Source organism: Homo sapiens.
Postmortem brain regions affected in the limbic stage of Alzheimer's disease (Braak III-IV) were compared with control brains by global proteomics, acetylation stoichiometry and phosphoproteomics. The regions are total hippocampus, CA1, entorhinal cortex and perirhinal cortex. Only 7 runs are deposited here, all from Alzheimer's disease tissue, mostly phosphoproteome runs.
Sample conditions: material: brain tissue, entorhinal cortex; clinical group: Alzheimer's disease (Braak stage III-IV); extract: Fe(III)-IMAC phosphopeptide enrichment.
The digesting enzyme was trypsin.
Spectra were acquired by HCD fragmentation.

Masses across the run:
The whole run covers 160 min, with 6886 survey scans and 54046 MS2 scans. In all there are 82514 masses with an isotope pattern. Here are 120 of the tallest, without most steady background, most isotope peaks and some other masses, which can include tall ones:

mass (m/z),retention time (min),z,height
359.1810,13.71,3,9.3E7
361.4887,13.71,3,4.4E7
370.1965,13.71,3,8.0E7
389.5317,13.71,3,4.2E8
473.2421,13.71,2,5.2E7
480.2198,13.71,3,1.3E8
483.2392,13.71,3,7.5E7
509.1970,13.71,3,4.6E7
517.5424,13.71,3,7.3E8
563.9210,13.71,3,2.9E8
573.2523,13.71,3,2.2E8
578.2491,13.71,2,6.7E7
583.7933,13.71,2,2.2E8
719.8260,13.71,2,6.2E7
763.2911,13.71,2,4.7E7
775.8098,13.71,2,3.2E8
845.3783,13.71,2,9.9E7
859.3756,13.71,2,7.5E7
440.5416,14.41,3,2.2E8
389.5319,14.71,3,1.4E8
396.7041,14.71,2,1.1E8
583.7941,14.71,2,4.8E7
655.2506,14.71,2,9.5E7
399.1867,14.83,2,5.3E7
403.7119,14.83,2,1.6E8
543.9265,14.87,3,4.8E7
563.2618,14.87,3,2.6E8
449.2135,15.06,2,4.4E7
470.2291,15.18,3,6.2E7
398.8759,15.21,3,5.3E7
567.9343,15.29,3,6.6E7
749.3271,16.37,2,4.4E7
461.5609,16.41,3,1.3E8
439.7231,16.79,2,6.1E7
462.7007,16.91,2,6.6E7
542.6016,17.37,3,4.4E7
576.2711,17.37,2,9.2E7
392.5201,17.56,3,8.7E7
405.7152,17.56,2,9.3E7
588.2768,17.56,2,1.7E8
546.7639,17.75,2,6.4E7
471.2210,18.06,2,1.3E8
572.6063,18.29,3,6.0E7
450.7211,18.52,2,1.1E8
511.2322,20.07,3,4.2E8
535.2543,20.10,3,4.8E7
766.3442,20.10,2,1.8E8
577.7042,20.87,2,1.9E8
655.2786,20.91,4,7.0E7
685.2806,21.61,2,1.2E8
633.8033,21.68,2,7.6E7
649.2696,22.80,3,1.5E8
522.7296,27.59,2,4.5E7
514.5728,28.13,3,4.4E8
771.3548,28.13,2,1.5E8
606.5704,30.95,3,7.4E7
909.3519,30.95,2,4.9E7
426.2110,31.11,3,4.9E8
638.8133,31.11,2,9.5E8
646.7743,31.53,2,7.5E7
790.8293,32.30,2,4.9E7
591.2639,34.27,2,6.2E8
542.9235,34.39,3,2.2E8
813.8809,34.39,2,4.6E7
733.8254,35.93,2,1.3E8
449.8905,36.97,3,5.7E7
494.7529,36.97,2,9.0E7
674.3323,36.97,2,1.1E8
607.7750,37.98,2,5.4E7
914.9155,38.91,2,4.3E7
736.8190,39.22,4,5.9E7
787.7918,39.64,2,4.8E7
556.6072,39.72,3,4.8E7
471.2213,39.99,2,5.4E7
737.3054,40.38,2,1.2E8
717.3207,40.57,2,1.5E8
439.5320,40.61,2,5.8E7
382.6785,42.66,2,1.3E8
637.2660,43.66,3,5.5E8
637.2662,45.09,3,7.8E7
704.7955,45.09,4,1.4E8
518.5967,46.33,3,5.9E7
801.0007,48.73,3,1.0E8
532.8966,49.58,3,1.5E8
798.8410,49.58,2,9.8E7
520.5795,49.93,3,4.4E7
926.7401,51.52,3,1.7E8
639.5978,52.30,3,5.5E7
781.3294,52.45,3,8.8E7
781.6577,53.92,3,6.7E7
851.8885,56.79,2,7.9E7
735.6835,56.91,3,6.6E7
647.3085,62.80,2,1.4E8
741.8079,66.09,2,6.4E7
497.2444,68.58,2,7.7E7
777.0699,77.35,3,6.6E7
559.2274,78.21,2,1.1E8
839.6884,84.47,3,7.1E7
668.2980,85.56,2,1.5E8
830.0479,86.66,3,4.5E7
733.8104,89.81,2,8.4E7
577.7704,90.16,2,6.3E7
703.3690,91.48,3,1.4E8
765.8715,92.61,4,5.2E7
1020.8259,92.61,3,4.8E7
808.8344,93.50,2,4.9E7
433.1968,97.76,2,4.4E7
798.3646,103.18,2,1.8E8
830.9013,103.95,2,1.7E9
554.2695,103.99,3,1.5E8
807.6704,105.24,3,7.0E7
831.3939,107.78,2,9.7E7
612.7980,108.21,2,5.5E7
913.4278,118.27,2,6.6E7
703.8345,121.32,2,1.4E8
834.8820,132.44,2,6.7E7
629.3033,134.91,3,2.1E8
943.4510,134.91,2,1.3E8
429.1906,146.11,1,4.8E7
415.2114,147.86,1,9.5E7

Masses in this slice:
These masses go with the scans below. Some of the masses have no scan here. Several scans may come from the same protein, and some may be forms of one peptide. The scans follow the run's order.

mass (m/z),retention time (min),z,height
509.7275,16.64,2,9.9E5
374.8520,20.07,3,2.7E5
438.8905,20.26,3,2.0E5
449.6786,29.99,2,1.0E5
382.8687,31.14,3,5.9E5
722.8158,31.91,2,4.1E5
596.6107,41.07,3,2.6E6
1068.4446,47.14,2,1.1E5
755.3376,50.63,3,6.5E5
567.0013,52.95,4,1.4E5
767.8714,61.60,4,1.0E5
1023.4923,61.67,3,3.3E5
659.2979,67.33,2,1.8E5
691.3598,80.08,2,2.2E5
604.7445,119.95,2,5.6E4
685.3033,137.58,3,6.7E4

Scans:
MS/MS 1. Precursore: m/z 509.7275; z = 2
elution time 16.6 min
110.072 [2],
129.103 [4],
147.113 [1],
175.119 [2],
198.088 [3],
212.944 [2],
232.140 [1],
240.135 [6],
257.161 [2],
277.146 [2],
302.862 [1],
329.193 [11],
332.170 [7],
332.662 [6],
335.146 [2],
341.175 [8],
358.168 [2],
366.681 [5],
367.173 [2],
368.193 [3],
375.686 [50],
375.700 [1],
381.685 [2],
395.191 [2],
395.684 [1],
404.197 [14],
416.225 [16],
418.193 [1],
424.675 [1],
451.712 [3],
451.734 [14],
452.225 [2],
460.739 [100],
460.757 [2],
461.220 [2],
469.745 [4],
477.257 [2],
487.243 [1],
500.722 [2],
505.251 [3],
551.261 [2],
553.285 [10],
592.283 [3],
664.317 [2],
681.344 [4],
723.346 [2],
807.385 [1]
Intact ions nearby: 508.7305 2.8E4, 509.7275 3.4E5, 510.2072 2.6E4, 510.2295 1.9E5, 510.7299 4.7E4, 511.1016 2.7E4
Candidate: LGS(+79.97)QHSPGR (firm, 99%)
Marked peaks:
| m/z | ion |
|---|---|
| 175.119 | y(1) |
| 232.140 | y(2) |
| 329.193 | y(3) |
| 416.225 | y(4) |
| 553.285 | y(5) |
| 277.146 | y(5)++ |
| 681.344 | y(6) |
| 341.175 | y(6)++ |
| 424.675 | y(7)++ |
| 664.317 | y(6)-NH3 |
| 332.170 | y(6)-H2O++ |
| 332.662 | y(6)-NH3++ |
| 375.686 | y(7)-H3PO4++ |
| 807.385 | y(8)-H3PO4 |
| 404.197 | y(8)-H3PO4++ |
| 240.135 | b(3)-H3PO4 |
| 368.193 | b(4)-H3PO4 |
| 505.251 | b(5)-H3PO4 |
| 592.283 | b(6)-H3PO4 |
| 460.739 | precursor-H3PO4++ |
| 500.722 | precursor-H2O++ |
| 110.072 | H immonium |

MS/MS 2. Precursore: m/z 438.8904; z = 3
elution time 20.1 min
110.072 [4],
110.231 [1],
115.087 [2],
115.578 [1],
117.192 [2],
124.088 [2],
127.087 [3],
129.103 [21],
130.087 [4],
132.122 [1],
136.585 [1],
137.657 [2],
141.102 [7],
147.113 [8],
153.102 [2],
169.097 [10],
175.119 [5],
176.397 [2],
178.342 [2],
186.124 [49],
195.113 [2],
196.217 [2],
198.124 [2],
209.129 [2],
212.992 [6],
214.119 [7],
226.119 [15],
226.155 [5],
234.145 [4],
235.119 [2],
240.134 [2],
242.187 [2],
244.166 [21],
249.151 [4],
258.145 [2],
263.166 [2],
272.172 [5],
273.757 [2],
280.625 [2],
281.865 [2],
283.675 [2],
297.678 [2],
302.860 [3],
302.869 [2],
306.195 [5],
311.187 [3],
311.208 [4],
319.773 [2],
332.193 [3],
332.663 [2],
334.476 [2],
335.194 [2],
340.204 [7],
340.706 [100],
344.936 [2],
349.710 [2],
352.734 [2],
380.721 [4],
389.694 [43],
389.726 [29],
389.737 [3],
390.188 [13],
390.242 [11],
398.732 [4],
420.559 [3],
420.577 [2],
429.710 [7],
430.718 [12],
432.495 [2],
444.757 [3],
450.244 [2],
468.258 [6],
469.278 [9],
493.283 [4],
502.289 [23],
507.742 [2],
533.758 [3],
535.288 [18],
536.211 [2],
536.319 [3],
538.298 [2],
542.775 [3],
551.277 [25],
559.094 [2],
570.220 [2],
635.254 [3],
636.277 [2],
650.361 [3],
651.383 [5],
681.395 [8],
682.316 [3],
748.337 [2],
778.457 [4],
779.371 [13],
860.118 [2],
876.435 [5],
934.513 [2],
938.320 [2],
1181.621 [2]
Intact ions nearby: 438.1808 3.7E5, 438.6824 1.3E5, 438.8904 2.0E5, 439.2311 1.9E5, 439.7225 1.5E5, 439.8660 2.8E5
Candidate: NVPQKLS(+79.97)PHSK (firm, 99%)
Marked peaks:
| m/z | ion |
|---|---|
| 147.113 | y(1) |
| 234.145 | y(2) |
| 468.258 | y(4) |
| 635.254 | y(5) |
| 748.337 | y(6) |
| 876.435 | y(7) |
| 551.277 | y(9)++ |
| 214.119 | b(2) |
| 340.706 | b(6)++ |
| 129.103 | y(1)-H2O |
| 130.087 | y(1)-NH3 |
| 450.244 | y(4)-H2O |
| 226.119 | y(4)-NH3++ |
| 650.361 | y(6)-H3PO4 |
| 778.457 | y(7)-H3PO4 |
| 502.289 | y(9)-H3PO4++ |
| 332.193 | b(6)-NH3++ |
| 186.124 | a(2) |
| 235.119 | int(PH) |
| 242.187 | int(KL) |
| 110.072 | H immonium |

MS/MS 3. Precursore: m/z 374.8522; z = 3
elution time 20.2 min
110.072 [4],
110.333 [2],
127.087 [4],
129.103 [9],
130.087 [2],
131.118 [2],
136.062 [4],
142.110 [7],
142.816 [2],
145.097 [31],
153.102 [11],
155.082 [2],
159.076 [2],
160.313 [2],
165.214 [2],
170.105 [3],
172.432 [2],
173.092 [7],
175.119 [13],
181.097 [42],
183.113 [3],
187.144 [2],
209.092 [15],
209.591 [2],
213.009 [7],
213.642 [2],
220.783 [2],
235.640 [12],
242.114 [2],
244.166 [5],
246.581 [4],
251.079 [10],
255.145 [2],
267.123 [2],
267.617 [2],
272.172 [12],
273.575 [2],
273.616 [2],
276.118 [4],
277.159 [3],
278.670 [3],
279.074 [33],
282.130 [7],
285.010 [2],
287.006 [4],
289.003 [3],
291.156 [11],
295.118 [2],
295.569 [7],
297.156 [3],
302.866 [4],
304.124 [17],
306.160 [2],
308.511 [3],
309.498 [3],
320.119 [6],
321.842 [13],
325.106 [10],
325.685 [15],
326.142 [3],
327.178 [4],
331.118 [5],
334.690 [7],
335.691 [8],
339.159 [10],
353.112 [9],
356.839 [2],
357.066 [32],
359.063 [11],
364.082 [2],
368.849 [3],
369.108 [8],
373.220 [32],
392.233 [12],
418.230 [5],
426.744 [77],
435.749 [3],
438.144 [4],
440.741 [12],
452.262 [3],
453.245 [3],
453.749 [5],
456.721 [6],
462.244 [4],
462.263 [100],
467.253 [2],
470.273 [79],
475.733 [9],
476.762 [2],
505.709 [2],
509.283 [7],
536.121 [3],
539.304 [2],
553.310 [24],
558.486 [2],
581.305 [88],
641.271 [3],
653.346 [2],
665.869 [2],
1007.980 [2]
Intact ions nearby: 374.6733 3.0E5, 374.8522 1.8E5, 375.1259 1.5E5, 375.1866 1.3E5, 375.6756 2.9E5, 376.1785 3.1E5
Candidate: TAS(+79.97)LNQRPR (firm, 99%)
Marked peaks:
| m/z | ion |
|---|---|
| 175.119 | y(1) |
| 272.172 | y(2) |
| 278.670 | y(4)++ |
| 335.691 | y(5)++ |
| 392.233 | y(6)++ |
| 475.733 | y(7)++ |
| 173.092 | b(2) |
| 255.145 | y(2)-NH3 |
| 539.304 | y(4)-NH3 |
| 653.346 | y(5)-NH3 |
| 327.178 | y(5)-NH3++ |
| 426.744 | y(7)-H3PO4++ |
| 462.263 | y(8)-H3PO4++ |
| 155.082 | b(2)-H2O |
| 242.114 | b(3)-H3PO4 |
| 145.097 | a(2) |
| 368.849 | precursor-H2O+++ |

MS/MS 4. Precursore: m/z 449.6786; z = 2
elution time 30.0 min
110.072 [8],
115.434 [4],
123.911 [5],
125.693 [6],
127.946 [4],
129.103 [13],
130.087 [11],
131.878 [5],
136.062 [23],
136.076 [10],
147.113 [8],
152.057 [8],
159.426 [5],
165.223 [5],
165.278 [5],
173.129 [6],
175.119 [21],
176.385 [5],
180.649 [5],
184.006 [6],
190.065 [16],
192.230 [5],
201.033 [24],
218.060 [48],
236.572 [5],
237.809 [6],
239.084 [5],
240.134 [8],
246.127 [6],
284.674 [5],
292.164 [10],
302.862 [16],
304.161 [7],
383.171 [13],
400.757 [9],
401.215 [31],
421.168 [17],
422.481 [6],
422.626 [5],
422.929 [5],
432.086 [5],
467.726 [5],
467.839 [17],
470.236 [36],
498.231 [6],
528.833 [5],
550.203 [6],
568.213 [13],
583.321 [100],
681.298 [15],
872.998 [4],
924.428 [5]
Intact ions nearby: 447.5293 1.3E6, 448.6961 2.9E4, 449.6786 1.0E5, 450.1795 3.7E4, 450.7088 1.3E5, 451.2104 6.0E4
Candidate: GC(+57.02)LS(+79.97)PER (firm, 99%)
Marked peaks:
| m/z | ion |
|---|---|
| 175.119 | y(1) |
| 304.161 | y(2) |
| 401.215 | y(3) |
| 568.213 | y(4) |
| 681.298 | y(5) |
| 421.168 | y(6)++ |
| 218.060 | b(2) |
| 470.236 | y(4)-H3PO4 |
| 550.203 | y(4)-H2O |
| 583.321 | y(5)-H3PO4 |
| 292.164 | y(5)-H3PO4++ |
| 190.065 | a(2) |

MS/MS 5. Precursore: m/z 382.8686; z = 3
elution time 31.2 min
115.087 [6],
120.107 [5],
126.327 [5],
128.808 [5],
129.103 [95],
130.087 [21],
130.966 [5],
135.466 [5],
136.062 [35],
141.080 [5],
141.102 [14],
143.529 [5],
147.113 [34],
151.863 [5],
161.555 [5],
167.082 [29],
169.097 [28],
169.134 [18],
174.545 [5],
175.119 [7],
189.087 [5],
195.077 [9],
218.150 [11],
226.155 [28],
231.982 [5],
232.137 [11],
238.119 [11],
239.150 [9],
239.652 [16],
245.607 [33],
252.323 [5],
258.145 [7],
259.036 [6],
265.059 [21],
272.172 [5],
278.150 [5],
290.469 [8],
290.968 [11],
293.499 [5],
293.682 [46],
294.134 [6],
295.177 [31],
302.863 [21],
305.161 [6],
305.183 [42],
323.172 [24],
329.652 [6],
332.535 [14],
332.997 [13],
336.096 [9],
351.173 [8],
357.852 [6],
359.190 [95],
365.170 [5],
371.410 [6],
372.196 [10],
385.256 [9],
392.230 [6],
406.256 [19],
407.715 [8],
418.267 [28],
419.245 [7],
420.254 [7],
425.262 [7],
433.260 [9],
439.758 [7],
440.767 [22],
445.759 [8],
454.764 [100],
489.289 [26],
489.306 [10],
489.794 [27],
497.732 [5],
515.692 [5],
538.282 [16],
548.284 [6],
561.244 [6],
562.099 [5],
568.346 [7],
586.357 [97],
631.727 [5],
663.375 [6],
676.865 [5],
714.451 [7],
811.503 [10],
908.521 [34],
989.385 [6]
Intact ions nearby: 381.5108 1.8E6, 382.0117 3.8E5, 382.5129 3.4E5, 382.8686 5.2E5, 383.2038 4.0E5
Candidate: APS(+79.97)PKPALSAK (firm, 99%)
Marked peaks:
| m/z | ion |
|---|---|
| 147.113 | y(1) |
| 218.150 | y(2) |
| 305.183 | y(3) |
| 418.267 | y(4) |
| 489.306 | y(5) |
| 586.357 | y(6) |
| 293.682 | y(6)++ |
| 714.451 | y(7) |
| 811.503 | y(8) |
| 406.256 | y(8)++ |
| 538.282 | y(10)++ |
| 359.190 | y(10)+++ |
| 169.097 | b(2) |
| 336.096 | b(3) |
| 561.244 | b(5) |
| 329.652 | b(6)++ |
| 365.170 | b(7)++ |
| 129.103 | y(1)-H2O |
| 130.087 | y(1)-NH3 |
| 568.346 | y(6)-H2O |
| 440.767 | y(9)-H3PO4++ |
| 489.289 | y(10)-H3PO4++ |
| 238.119 | b(3)-H3PO4 |
| 232.137 | b(5)-H3PO4++ |
| 141.102 | a(2) |
| 489.794 | y(10)-H3PO4++ iso1 |

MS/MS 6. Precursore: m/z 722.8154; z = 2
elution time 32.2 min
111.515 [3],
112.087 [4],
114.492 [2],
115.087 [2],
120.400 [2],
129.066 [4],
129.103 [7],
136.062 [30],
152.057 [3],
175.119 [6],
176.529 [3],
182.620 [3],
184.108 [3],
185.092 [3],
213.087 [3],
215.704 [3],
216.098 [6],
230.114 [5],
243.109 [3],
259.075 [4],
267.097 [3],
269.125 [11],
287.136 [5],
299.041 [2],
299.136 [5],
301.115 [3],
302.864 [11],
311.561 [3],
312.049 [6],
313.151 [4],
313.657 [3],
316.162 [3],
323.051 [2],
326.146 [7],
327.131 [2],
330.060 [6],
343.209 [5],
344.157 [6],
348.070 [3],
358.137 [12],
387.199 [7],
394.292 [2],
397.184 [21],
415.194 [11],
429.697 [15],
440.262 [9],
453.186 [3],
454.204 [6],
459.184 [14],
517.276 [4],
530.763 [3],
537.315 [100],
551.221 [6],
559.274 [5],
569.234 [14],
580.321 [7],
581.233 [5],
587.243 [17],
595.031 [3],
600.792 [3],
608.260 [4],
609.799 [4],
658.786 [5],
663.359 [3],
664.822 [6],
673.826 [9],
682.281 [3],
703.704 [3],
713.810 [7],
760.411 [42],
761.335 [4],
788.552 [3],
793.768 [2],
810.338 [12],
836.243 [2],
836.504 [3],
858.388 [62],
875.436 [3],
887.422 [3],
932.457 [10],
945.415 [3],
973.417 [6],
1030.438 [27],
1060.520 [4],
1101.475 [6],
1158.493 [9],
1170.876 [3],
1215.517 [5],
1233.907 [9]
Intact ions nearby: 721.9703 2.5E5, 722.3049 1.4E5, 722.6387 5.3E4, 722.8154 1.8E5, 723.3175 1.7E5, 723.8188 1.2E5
Candidate: GATGGAGDPGS(+79.97)PPPAR (firm, 99%)
Marked peaks:
| m/z | ion |
|---|---|
| 175.119 | y(1) |
| 343.209 | y(3) |
| 440.262 | y(4) |
| 537.315 | y(5) |
| 761.335 | y(7) |
| 858.388 | y(8) |
| 429.697 | y(8)++ |
| 973.417 | y(9) |
| 1030.438 | y(10) |
| 1101.475 | y(11) |
| 1158.493 | y(12) |
| 1215.517 | y(13) |
| 608.260 | y(13)++ |
| 658.786 | y(14)++ |
| 129.066 | b(2) |
| 230.114 | b(3) |
| 287.136 | b(4) |
| 344.157 | b(5) |
| 415.194 | b(6) |
| 587.243 | b(8) |
| 663.359 | y(7)-H3PO4 |
| 760.411 | y(8)-H3PO4 |
| 875.436 | y(9)-H3PO4 |
| 932.457 | y(10)-H3PO4 |
| 1060.520 | y(12)-H3PO4 |
| 530.763 | y(12)-H3PO4++ |
| 559.274 | y(13)-H3PO4++ |
| 609.799 | y(14)-H3PO4++ |
| 269.125 | b(4)-H2O |
| 326.146 | b(5)-H2O |
| 397.184 | b(6)-H2O |
| 454.204 | b(7)-H2O |
| 569.234 | b(8)-H2O |
| 810.338 | b(11)-H3PO4 |
| 316.162 | a(5) |
| 387.199 | a(6) |
| 673.826 | precursor-H3PO4++ |
| 713.810 | precursor-H2O++ |
| 185.092 | int(DP-CO) |
| 213.087 | int(DP) |
| 216.098 | int(TGG) |
| 243.109 | int(GGAG) |
| 301.115 | int(GAGD) |
| 327.131 | int(GDPG) |
| 112.087 | R-NH3 immonium |

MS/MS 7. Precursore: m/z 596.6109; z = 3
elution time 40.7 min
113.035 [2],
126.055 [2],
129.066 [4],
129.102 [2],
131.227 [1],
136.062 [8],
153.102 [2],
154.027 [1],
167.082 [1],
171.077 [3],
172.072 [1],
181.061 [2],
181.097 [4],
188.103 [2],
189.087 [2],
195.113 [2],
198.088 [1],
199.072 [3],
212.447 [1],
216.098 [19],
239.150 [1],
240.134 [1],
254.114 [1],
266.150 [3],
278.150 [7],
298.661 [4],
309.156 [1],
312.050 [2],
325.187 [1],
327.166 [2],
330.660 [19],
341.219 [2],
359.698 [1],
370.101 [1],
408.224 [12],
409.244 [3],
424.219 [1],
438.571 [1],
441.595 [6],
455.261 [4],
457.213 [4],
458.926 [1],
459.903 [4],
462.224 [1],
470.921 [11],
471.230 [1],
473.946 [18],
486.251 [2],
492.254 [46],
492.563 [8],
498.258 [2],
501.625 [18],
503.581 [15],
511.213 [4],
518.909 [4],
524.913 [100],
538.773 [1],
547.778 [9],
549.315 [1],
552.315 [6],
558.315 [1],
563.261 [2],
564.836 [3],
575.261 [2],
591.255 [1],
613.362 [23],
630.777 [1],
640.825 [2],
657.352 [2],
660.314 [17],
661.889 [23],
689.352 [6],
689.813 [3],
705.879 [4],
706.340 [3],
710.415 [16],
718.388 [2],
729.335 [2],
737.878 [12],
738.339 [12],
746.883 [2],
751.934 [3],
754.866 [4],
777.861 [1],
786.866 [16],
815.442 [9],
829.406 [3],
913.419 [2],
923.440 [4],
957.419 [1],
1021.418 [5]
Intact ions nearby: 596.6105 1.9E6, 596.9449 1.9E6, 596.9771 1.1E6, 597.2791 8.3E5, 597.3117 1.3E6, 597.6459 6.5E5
Candidate: TNPPTQKPPS(+79.97)PPM(+15.99)SGR (firm, 99%)
Marked peaks:
| m/z | ion |
|---|---|
| 563.261 | y(5) |
| 660.314 | y(6) |
| 330.660 | y(6)++ |
| 1021.418 | y(9) |
| 511.213 | y(9)++ |
| 575.261 | y(10)++ |
| 689.813 | y(12)++ |
| 738.339 | y(13)++ |
| 492.563 | y(13)+++ |
| 786.866 | y(14)++ |
| 524.913 | y(14)+++ |
| 216.098 | b(2) |
| 298.661 | y(6)-CH4SO++ |
| 729.335 | y(7)-H3PO4 |
| 923.440 | y(9)-H3PO4 |
| 957.419 | y(9)-CH4SO |
| 462.224 | y(9)-H3PO4++ |
| 630.777 | y(11)-NH3++ |
| 640.825 | y(12)-H3PO4++ |
| 689.352 | y(13)-H3PO4++ |
| 706.340 | y(13)-CH4SO++ |
| 737.878 | y(14)-H3PO4++ |
| 754.866 | y(14)-CH4SO++ |
| 777.861 | y(14)-H2O++ |
| 198.088 | b(2)-H2O |
| 199.072 | b(2)-NH3 |
| 424.219 | b(8)-NH3++ |
| 188.103 | a(2) |
| 309.156 | int(NPP) |
| 327.166 | int(PTQ) |
| 455.261 | int(PTQK) |
| 552.315 | int(PPTQK) |

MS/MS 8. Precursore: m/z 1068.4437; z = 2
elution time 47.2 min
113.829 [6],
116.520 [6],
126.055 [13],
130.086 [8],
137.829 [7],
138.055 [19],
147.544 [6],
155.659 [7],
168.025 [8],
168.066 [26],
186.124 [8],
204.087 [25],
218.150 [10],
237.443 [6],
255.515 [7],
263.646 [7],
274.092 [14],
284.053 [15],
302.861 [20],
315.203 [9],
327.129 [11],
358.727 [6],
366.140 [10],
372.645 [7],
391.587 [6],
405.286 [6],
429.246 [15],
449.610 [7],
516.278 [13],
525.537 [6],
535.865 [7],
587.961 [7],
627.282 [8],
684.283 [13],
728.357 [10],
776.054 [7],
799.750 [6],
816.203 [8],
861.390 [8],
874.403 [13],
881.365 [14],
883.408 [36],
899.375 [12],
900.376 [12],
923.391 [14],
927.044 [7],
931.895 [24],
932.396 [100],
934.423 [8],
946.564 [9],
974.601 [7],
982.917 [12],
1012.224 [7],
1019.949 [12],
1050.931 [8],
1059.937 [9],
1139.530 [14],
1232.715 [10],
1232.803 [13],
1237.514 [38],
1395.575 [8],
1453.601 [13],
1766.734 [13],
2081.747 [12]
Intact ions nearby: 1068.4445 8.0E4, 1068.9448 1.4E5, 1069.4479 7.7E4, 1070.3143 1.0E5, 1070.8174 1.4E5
Candidate: GDTPPSEGSAPGSTS(+79.97)PDSPGGAK (fair, 65%) / GDTPPSEGSAPGST(+79.97)SPDSPGGAK (speculative, 10%) / GDTPPSEGSAPGS(+79.97)TSPDSPGGAK (speculative, 10%)
The doubt is over which residue is modified.
Marked peaks for the first candidate:
| m/z | ion |
|---|---|
| 218.150 | y(2) |
| 429.246 | y(5) |
| 516.278 | y(6) |
| 728.357 | y(8) |
| 1237.514 | y(13) |
| 1395.575 | y(15) |
| 931.895 | y(20)++ |
| 684.283 | b(7) |
| 899.375 | b(10) |
| 130.086 | y(1)-NH3 |
| 1139.530 | y(13)-H3PO4 |
| 881.365 | b(10)-H2O |
| 1059.937 | precursor-NH3++ |
| 900.376 | b(10) iso1 |

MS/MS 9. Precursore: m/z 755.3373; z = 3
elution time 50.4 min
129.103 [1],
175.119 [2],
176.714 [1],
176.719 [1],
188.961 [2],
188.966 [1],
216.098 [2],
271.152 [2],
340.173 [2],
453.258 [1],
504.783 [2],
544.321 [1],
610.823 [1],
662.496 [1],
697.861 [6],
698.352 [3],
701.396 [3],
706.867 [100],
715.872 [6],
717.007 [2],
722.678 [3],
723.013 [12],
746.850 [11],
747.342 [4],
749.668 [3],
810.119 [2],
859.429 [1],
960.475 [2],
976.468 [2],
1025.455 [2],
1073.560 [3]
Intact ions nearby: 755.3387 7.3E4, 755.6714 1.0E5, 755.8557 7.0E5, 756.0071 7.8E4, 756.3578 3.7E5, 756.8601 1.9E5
Candidate: TNSSDSERS(+79.97)PDLGHSTQIPR (tentative, 40%) / TNSS(+79.97)DSERSPDLGHSTQIPR (speculative, 20%) / TNS(+79.97)SDSERSPDLGHSTQIPR (speculative, 15%) / TNSSDS(+79.97)ERSPDLGHSTQIPR (speculative, 10%)
The doubt is over which residue is modified.
Marked peaks for the first candidate:
| m/z | ion |
|---|---|
| 175.119 | y(1) |
| 701.396 | y(6) |
| 504.783 | y(9)++ |
| 610.823 | y(11)++ |
| 216.098 | b(2) |
| 722.678 | precursor-H3PO4+++ |
| 749.668 | precursor-NH3+++ |

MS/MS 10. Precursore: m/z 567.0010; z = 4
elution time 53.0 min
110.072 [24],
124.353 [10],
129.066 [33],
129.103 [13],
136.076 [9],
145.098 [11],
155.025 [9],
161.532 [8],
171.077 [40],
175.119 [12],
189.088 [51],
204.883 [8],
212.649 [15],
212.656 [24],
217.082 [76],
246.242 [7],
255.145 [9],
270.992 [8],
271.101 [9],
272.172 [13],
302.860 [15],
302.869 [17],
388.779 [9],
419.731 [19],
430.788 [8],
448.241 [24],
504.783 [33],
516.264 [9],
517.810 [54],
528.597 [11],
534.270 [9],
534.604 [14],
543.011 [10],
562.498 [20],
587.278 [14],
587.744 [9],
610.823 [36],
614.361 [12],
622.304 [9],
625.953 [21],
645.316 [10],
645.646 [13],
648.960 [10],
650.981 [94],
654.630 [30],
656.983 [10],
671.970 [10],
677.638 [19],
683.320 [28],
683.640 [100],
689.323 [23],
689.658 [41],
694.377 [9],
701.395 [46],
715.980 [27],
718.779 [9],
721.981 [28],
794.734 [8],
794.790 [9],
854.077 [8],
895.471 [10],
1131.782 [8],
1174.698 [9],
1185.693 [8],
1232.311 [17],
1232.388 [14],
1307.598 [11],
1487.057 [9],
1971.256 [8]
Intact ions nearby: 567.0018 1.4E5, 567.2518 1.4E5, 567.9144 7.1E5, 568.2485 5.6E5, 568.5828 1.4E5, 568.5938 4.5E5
Candidate: T(+79.97)N(+0.98)SSDSERSPDLGHSTQIPR (fair, 80%) / another sequence or form (speculative, 20%)
Marked peaks:
| m/z | ion |
|---|---|
| 175.119 | y(1) |
| 272.172 | y(2) |
| 614.361 | y(5) |
| 701.395 | y(6) |
| 419.731 | y(7)++ |
| 895.471 | y(8) |
| 448.241 | y(8)++ |
| 504.783 | y(9)++ |
| 610.823 | y(11)++ |
| 656.983 | y(18)+++ |
| 255.145 | y(2)-NH3 |
| 562.498 | precursor-H2O++++ |
| 110.072 | H immonium |

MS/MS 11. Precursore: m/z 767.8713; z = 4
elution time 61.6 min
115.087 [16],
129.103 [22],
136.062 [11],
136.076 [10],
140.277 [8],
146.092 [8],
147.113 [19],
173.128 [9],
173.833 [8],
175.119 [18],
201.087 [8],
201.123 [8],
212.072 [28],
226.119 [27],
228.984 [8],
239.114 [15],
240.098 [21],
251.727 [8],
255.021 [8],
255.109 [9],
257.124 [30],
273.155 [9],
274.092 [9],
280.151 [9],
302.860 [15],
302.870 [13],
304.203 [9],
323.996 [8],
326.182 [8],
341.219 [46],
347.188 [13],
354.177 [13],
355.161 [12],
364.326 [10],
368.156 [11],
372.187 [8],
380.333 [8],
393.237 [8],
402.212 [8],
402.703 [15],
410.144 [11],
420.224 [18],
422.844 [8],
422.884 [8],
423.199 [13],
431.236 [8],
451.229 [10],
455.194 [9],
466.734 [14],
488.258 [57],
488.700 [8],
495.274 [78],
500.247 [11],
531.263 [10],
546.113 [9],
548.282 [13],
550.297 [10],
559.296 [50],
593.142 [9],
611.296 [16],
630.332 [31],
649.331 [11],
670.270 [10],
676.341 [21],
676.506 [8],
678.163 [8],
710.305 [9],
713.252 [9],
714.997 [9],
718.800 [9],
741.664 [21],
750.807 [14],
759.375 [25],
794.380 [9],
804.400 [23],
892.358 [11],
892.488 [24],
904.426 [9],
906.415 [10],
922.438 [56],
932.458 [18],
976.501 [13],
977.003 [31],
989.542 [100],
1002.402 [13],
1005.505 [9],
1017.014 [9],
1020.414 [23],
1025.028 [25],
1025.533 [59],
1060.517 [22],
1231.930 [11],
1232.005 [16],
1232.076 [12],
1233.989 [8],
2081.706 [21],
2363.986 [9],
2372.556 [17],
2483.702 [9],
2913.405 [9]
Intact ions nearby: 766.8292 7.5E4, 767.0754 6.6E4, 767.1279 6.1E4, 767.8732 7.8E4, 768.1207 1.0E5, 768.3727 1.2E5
Candidate: GSGVAQS(+79.97)PQQPPPQQQQQQPPQQPTPPK (good, 90%)
Marked peaks:
| m/z | ion |
|---|---|
| 147.113 | y(1) |
| 341.219 | y(3) |
| 892.488 | y(8) |
| 989.542 | y(9) |
| 495.274 | y(9)++ |
| 976.501 | y(17)++ |
| 1025.028 | y(18)++ |
| 372.187 | b(5) |
| 500.247 | b(6) |
| 892.358 | b(9) |
| 1020.414 | b(10) |
| 129.103 | y(1)-H2O |
| 550.297 | y(10)-H2O++ |
| 354.177 | b(5)-H2O |
| 794.380 | b(9)-H3PO4 |
| 922.438 | b(10)-H3PO4 |
| 1002.402 | b(10)-H2O |
| 420.224 | int(QPPP) |
| 451.229 | int(PQQP) |
| 548.282 | int(PQQPP) |
| 649.331 | int(PPQQPT) |
| 676.341 | int(PPPQQQ) |
| 977.003 | y(17)++ iso1 |
| 1025.533 | y(18)++ iso1 |

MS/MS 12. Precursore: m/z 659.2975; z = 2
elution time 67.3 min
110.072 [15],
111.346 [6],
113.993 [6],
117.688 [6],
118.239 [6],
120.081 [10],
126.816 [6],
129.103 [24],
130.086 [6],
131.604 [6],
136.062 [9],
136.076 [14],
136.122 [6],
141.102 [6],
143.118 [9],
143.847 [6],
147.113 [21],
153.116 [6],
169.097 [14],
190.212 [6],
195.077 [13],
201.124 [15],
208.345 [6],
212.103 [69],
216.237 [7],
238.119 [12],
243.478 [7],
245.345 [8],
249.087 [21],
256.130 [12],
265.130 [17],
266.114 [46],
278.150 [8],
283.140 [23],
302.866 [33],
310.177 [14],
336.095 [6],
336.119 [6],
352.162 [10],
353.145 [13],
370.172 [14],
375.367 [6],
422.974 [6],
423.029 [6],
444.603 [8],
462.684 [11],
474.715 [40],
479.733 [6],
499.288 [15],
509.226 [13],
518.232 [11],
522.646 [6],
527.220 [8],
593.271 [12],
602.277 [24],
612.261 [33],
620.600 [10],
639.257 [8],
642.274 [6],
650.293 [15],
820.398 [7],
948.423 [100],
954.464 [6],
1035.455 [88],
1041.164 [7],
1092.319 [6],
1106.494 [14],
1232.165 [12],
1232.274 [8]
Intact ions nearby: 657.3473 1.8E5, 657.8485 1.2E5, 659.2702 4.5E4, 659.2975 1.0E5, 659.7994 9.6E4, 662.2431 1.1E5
Candidate: NPASPY(+79.97)NLAYK (firm, 98%)
Marked peaks:
| m/z | ion |
|---|---|
| 147.113 | y(1) |
| 310.177 | y(2) |
| 948.423 | y(7) |
| 474.715 | y(7)++ |
| 1035.455 | y(8) |
| 518.232 | y(8)++ |
| 1106.494 | y(9) |
| 602.277 | y(10)++ |
| 212.103 | b(2) |
| 283.140 | b(3) |
| 370.172 | b(4) |
| 129.103 | y(1)-H2O |
| 130.086 | y(1)-NH3 |
| 509.226 | y(8)-H2O++ |
| 593.271 | y(10)-H2O++ |
| 195.077 | b(2)-NH3 |
| 265.130 | b(3)-H2O |
| 266.114 | b(3)-NH3 |
| 352.162 | b(4)-H2O |
| 353.145 | b(4)-NH3 |
| 650.293 | precursor-H2O++ |
| 141.102 | int(PA-CO) |
| 169.097 | int(PA) |
| 238.119 | int(PAS-H2O) |
| 256.130 | int(PAS) |
| 639.257 | int(PY(+79.97)NLA) |
| 136.076 | Y immonium |

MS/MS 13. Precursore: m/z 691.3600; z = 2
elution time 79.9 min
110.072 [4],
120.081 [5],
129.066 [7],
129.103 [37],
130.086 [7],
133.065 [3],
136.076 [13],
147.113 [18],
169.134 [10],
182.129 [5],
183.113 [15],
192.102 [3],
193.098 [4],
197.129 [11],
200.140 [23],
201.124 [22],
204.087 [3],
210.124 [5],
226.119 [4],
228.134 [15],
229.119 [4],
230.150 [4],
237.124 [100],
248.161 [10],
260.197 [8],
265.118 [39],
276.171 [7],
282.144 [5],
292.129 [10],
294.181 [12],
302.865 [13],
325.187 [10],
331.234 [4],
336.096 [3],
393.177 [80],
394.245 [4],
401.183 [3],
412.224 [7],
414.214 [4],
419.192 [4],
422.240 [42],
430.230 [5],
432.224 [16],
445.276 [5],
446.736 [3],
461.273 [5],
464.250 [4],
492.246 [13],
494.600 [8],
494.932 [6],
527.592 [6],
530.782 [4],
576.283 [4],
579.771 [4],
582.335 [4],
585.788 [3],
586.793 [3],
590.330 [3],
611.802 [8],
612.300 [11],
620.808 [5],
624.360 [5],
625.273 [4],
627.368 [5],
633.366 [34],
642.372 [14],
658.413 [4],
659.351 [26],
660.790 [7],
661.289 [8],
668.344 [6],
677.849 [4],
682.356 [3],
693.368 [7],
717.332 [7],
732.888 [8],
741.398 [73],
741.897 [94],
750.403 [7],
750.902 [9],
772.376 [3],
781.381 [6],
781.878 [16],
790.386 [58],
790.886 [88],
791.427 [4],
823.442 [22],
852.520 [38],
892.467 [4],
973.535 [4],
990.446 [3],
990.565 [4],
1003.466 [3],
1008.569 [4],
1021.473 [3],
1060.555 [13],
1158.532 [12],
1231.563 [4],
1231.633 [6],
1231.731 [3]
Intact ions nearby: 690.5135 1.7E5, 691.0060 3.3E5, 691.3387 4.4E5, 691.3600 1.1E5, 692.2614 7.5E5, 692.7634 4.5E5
Candidate: KFSS(+79.97)PPPLSITK (good, 85%) / KFS(+79.97)SPPPLSITK (speculative, 5%)
The doubt is over which residue is modified.
Marked peaks for the first candidate:
| m/z | ion |
|---|---|
| 147.113 | y(1) |
| 248.161 | y(2) |
| 658.413 | y(6) |
| 852.520 | y(8) |
| 276.171 | b(2) |
| 1021.473 | b(9) |
| 129.103 | y(1)-H2O |
| 130.086 | y(1)-NH3 |
| 230.150 | y(2)-H2O |
| 461.273 | y(9)-H3PO4++ |
| 1008.569 | y(10)-H3PO4 |
| 432.224 | b(4)-H3PO4 |
| 1003.466 | b(9)-H2O |
| 642.372 | precursor-H3PO4++ |
| 682.356 | precursor-H2O++ |
| 120.081 | F immonium |

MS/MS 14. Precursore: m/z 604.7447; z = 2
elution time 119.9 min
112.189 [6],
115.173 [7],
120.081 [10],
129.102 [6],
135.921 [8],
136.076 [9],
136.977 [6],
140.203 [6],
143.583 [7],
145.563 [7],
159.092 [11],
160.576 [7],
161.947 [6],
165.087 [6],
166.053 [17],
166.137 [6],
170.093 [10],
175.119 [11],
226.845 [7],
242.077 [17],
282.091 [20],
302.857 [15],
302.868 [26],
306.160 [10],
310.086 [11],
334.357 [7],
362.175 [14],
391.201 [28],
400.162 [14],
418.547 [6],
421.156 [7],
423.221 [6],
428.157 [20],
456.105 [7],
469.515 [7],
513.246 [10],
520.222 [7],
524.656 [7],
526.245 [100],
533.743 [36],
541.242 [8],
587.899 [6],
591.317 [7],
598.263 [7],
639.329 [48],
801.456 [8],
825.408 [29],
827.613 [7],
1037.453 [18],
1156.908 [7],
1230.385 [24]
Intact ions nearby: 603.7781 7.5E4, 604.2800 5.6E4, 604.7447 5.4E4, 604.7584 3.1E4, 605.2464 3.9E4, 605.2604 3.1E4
Candidate: TS(+79.97)DWLGYMR (tentative, 45%) / T(+79.97)SDWLGYMR (tentative, 40%)
The doubt is over which residue is modified.
Marked peaks for the first candidate:
| m/z | ion |
|---|---|
| 175.119 | y(1) |
| 306.160 | y(2) |
| 526.245 | y(4) |
| 639.329 | y(5) |
| 825.408 | y(6) |
| 136.076 | Y immonium |
| 159.092 | W immonium |

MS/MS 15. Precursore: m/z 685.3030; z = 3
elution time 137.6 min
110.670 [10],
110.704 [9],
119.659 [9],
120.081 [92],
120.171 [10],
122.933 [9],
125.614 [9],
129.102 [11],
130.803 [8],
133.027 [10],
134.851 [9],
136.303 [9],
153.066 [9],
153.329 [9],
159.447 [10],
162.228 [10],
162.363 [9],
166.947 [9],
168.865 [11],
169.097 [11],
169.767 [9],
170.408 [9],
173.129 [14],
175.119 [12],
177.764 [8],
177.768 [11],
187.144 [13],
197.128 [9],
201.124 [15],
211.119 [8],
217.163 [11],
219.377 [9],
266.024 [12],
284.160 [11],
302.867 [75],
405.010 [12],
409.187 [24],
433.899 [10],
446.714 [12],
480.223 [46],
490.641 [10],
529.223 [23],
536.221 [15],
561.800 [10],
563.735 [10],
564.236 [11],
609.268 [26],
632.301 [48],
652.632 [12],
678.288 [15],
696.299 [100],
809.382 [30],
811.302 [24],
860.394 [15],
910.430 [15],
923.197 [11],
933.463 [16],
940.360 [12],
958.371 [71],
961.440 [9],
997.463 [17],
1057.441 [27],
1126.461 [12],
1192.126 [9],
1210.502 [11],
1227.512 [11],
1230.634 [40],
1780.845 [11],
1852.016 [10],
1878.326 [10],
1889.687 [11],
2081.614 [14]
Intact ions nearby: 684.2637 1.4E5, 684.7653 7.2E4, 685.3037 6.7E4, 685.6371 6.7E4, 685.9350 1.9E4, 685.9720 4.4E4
Candidate: T(+79.97)PSPSFGGFVSTLSEASM(+15.99)R (tentative, 60%) / TPS(+79.97)PSFGGFVSTLSEASM(+15.99)R (speculative, 30%) / TPSPS(+79.97)FGGFVSTLSEASM(+15.99)R (speculative, 10%)
The doubt is over which residue is modified.
Marked peaks for the first candidate:
| m/z | ion |
|---|---|
| 175.119 | y(1) |
| 409.187 | y(3) |
| 480.223 | y(4) |
| 609.268 | y(5) |
| 696.299 | y(6) |
| 809.382 | y(7) |
| 910.430 | y(8) |
| 997.463 | y(9) |
| 811.302 | b(8) |
| 958.371 | b(9) |
| 1057.441 | b(10) |
| 153.066 | y(2)-NH3++ |
| 632.301 | y(6)-CH4SO |
| 678.288 | y(6)-H2O |
| 446.714 | y(8)-H2O++ |
| 933.463 | y(9)-CH4SO |
| 860.394 | b(9)-H3PO4 |
| 940.360 | b(9)-H2O |
| 1126.461 | b(11)-H2O |
| 1227.512 | b(12)-H2O |
| 173.129 | int(LS-CO) |
| 201.124 | int(LS) |
| 120.081 | F immonium |

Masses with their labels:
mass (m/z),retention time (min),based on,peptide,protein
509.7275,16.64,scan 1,LGS(+79.97)QHSPGR,ABI1
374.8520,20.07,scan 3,TAS(+79.97)LNQRPR,ABI1
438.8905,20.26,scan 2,NVPQKLS(+79.97)PHSK,MAP3K12
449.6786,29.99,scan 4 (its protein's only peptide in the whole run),GC(+57.02)LS(+79.97)PER,STOML1 (rests on one peptide)
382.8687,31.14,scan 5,APS(+79.97)PKPALSAK,RASGRF1
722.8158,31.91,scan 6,GATGGAGDPGS(+79.97)PPPAR,MAP3K12
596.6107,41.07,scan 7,TNPPTQKPPS(+79.97)PPM(+15.99)SGR,ABI1
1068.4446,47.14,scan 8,GDTPPSEGSAPGSTS(+79.97)PDSPGGAK (site uncertain),MAP3K12
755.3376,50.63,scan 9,TNSSDSERS(+79.97)PDLGHSTQIPR (site uncertain),PACS1
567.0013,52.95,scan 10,T(+79.97)N(+0.98)SSDSERSPDLGHSTQIPR (uncertain),"PACS1, if the peptide is right"
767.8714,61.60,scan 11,GSGVAQS(+79.97)PQQPPPQQQQQQPPQQPTPPK,PACS1
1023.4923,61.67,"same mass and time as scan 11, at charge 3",GSGVAQS(+79.97)PQQPPPQQQQQQPPQQPTPPK,PACS1
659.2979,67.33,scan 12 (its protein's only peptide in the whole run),NPASPY(+79.97)NLAYK,ATP6AP2 (rests on one peptide)
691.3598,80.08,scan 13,KFSS(+79.97)PPPLSITK (site uncertain),RASGRF1
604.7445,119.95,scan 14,TS(+79.97)DWLGYMR (site uncertain),PACS1
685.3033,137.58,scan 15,T(+79.97)PSPSFGGFVSTLSEASM(+15.99)R (site uncertain),MAP3K12

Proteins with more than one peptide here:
- Scans 1, 3 and 7: 3 peptides of Abl interactor 1 (ABI1, Q8IZP0). These scans cover residues 174-189 and 220-237 of its 508 residues.
- Scans 2, 6, 8 and 15: 4 peptides of Mitogen-activated protein kinase kinase kinase 12 (MAP3K12, Q12852). These scans cover residues 9-27, 494-504 and 624-662 of its 859 residues.
- Scans 5 and 13: 2 peptides of Ras-specific guanine nucleotide-releasing factor 1 (RASGRF1, Q13972). These scans cover residues 76-86 and 736-747 of its 1273 residues.
- Scans 9, 11 and 14: 3 peptides of Phosphofurin acidic cluster sorting protein 1 (PACS1, Q6VY07). These scans cover residues 22-49, 526-545 and 650-658 of its 963 residues. Scan 10 may belong here too.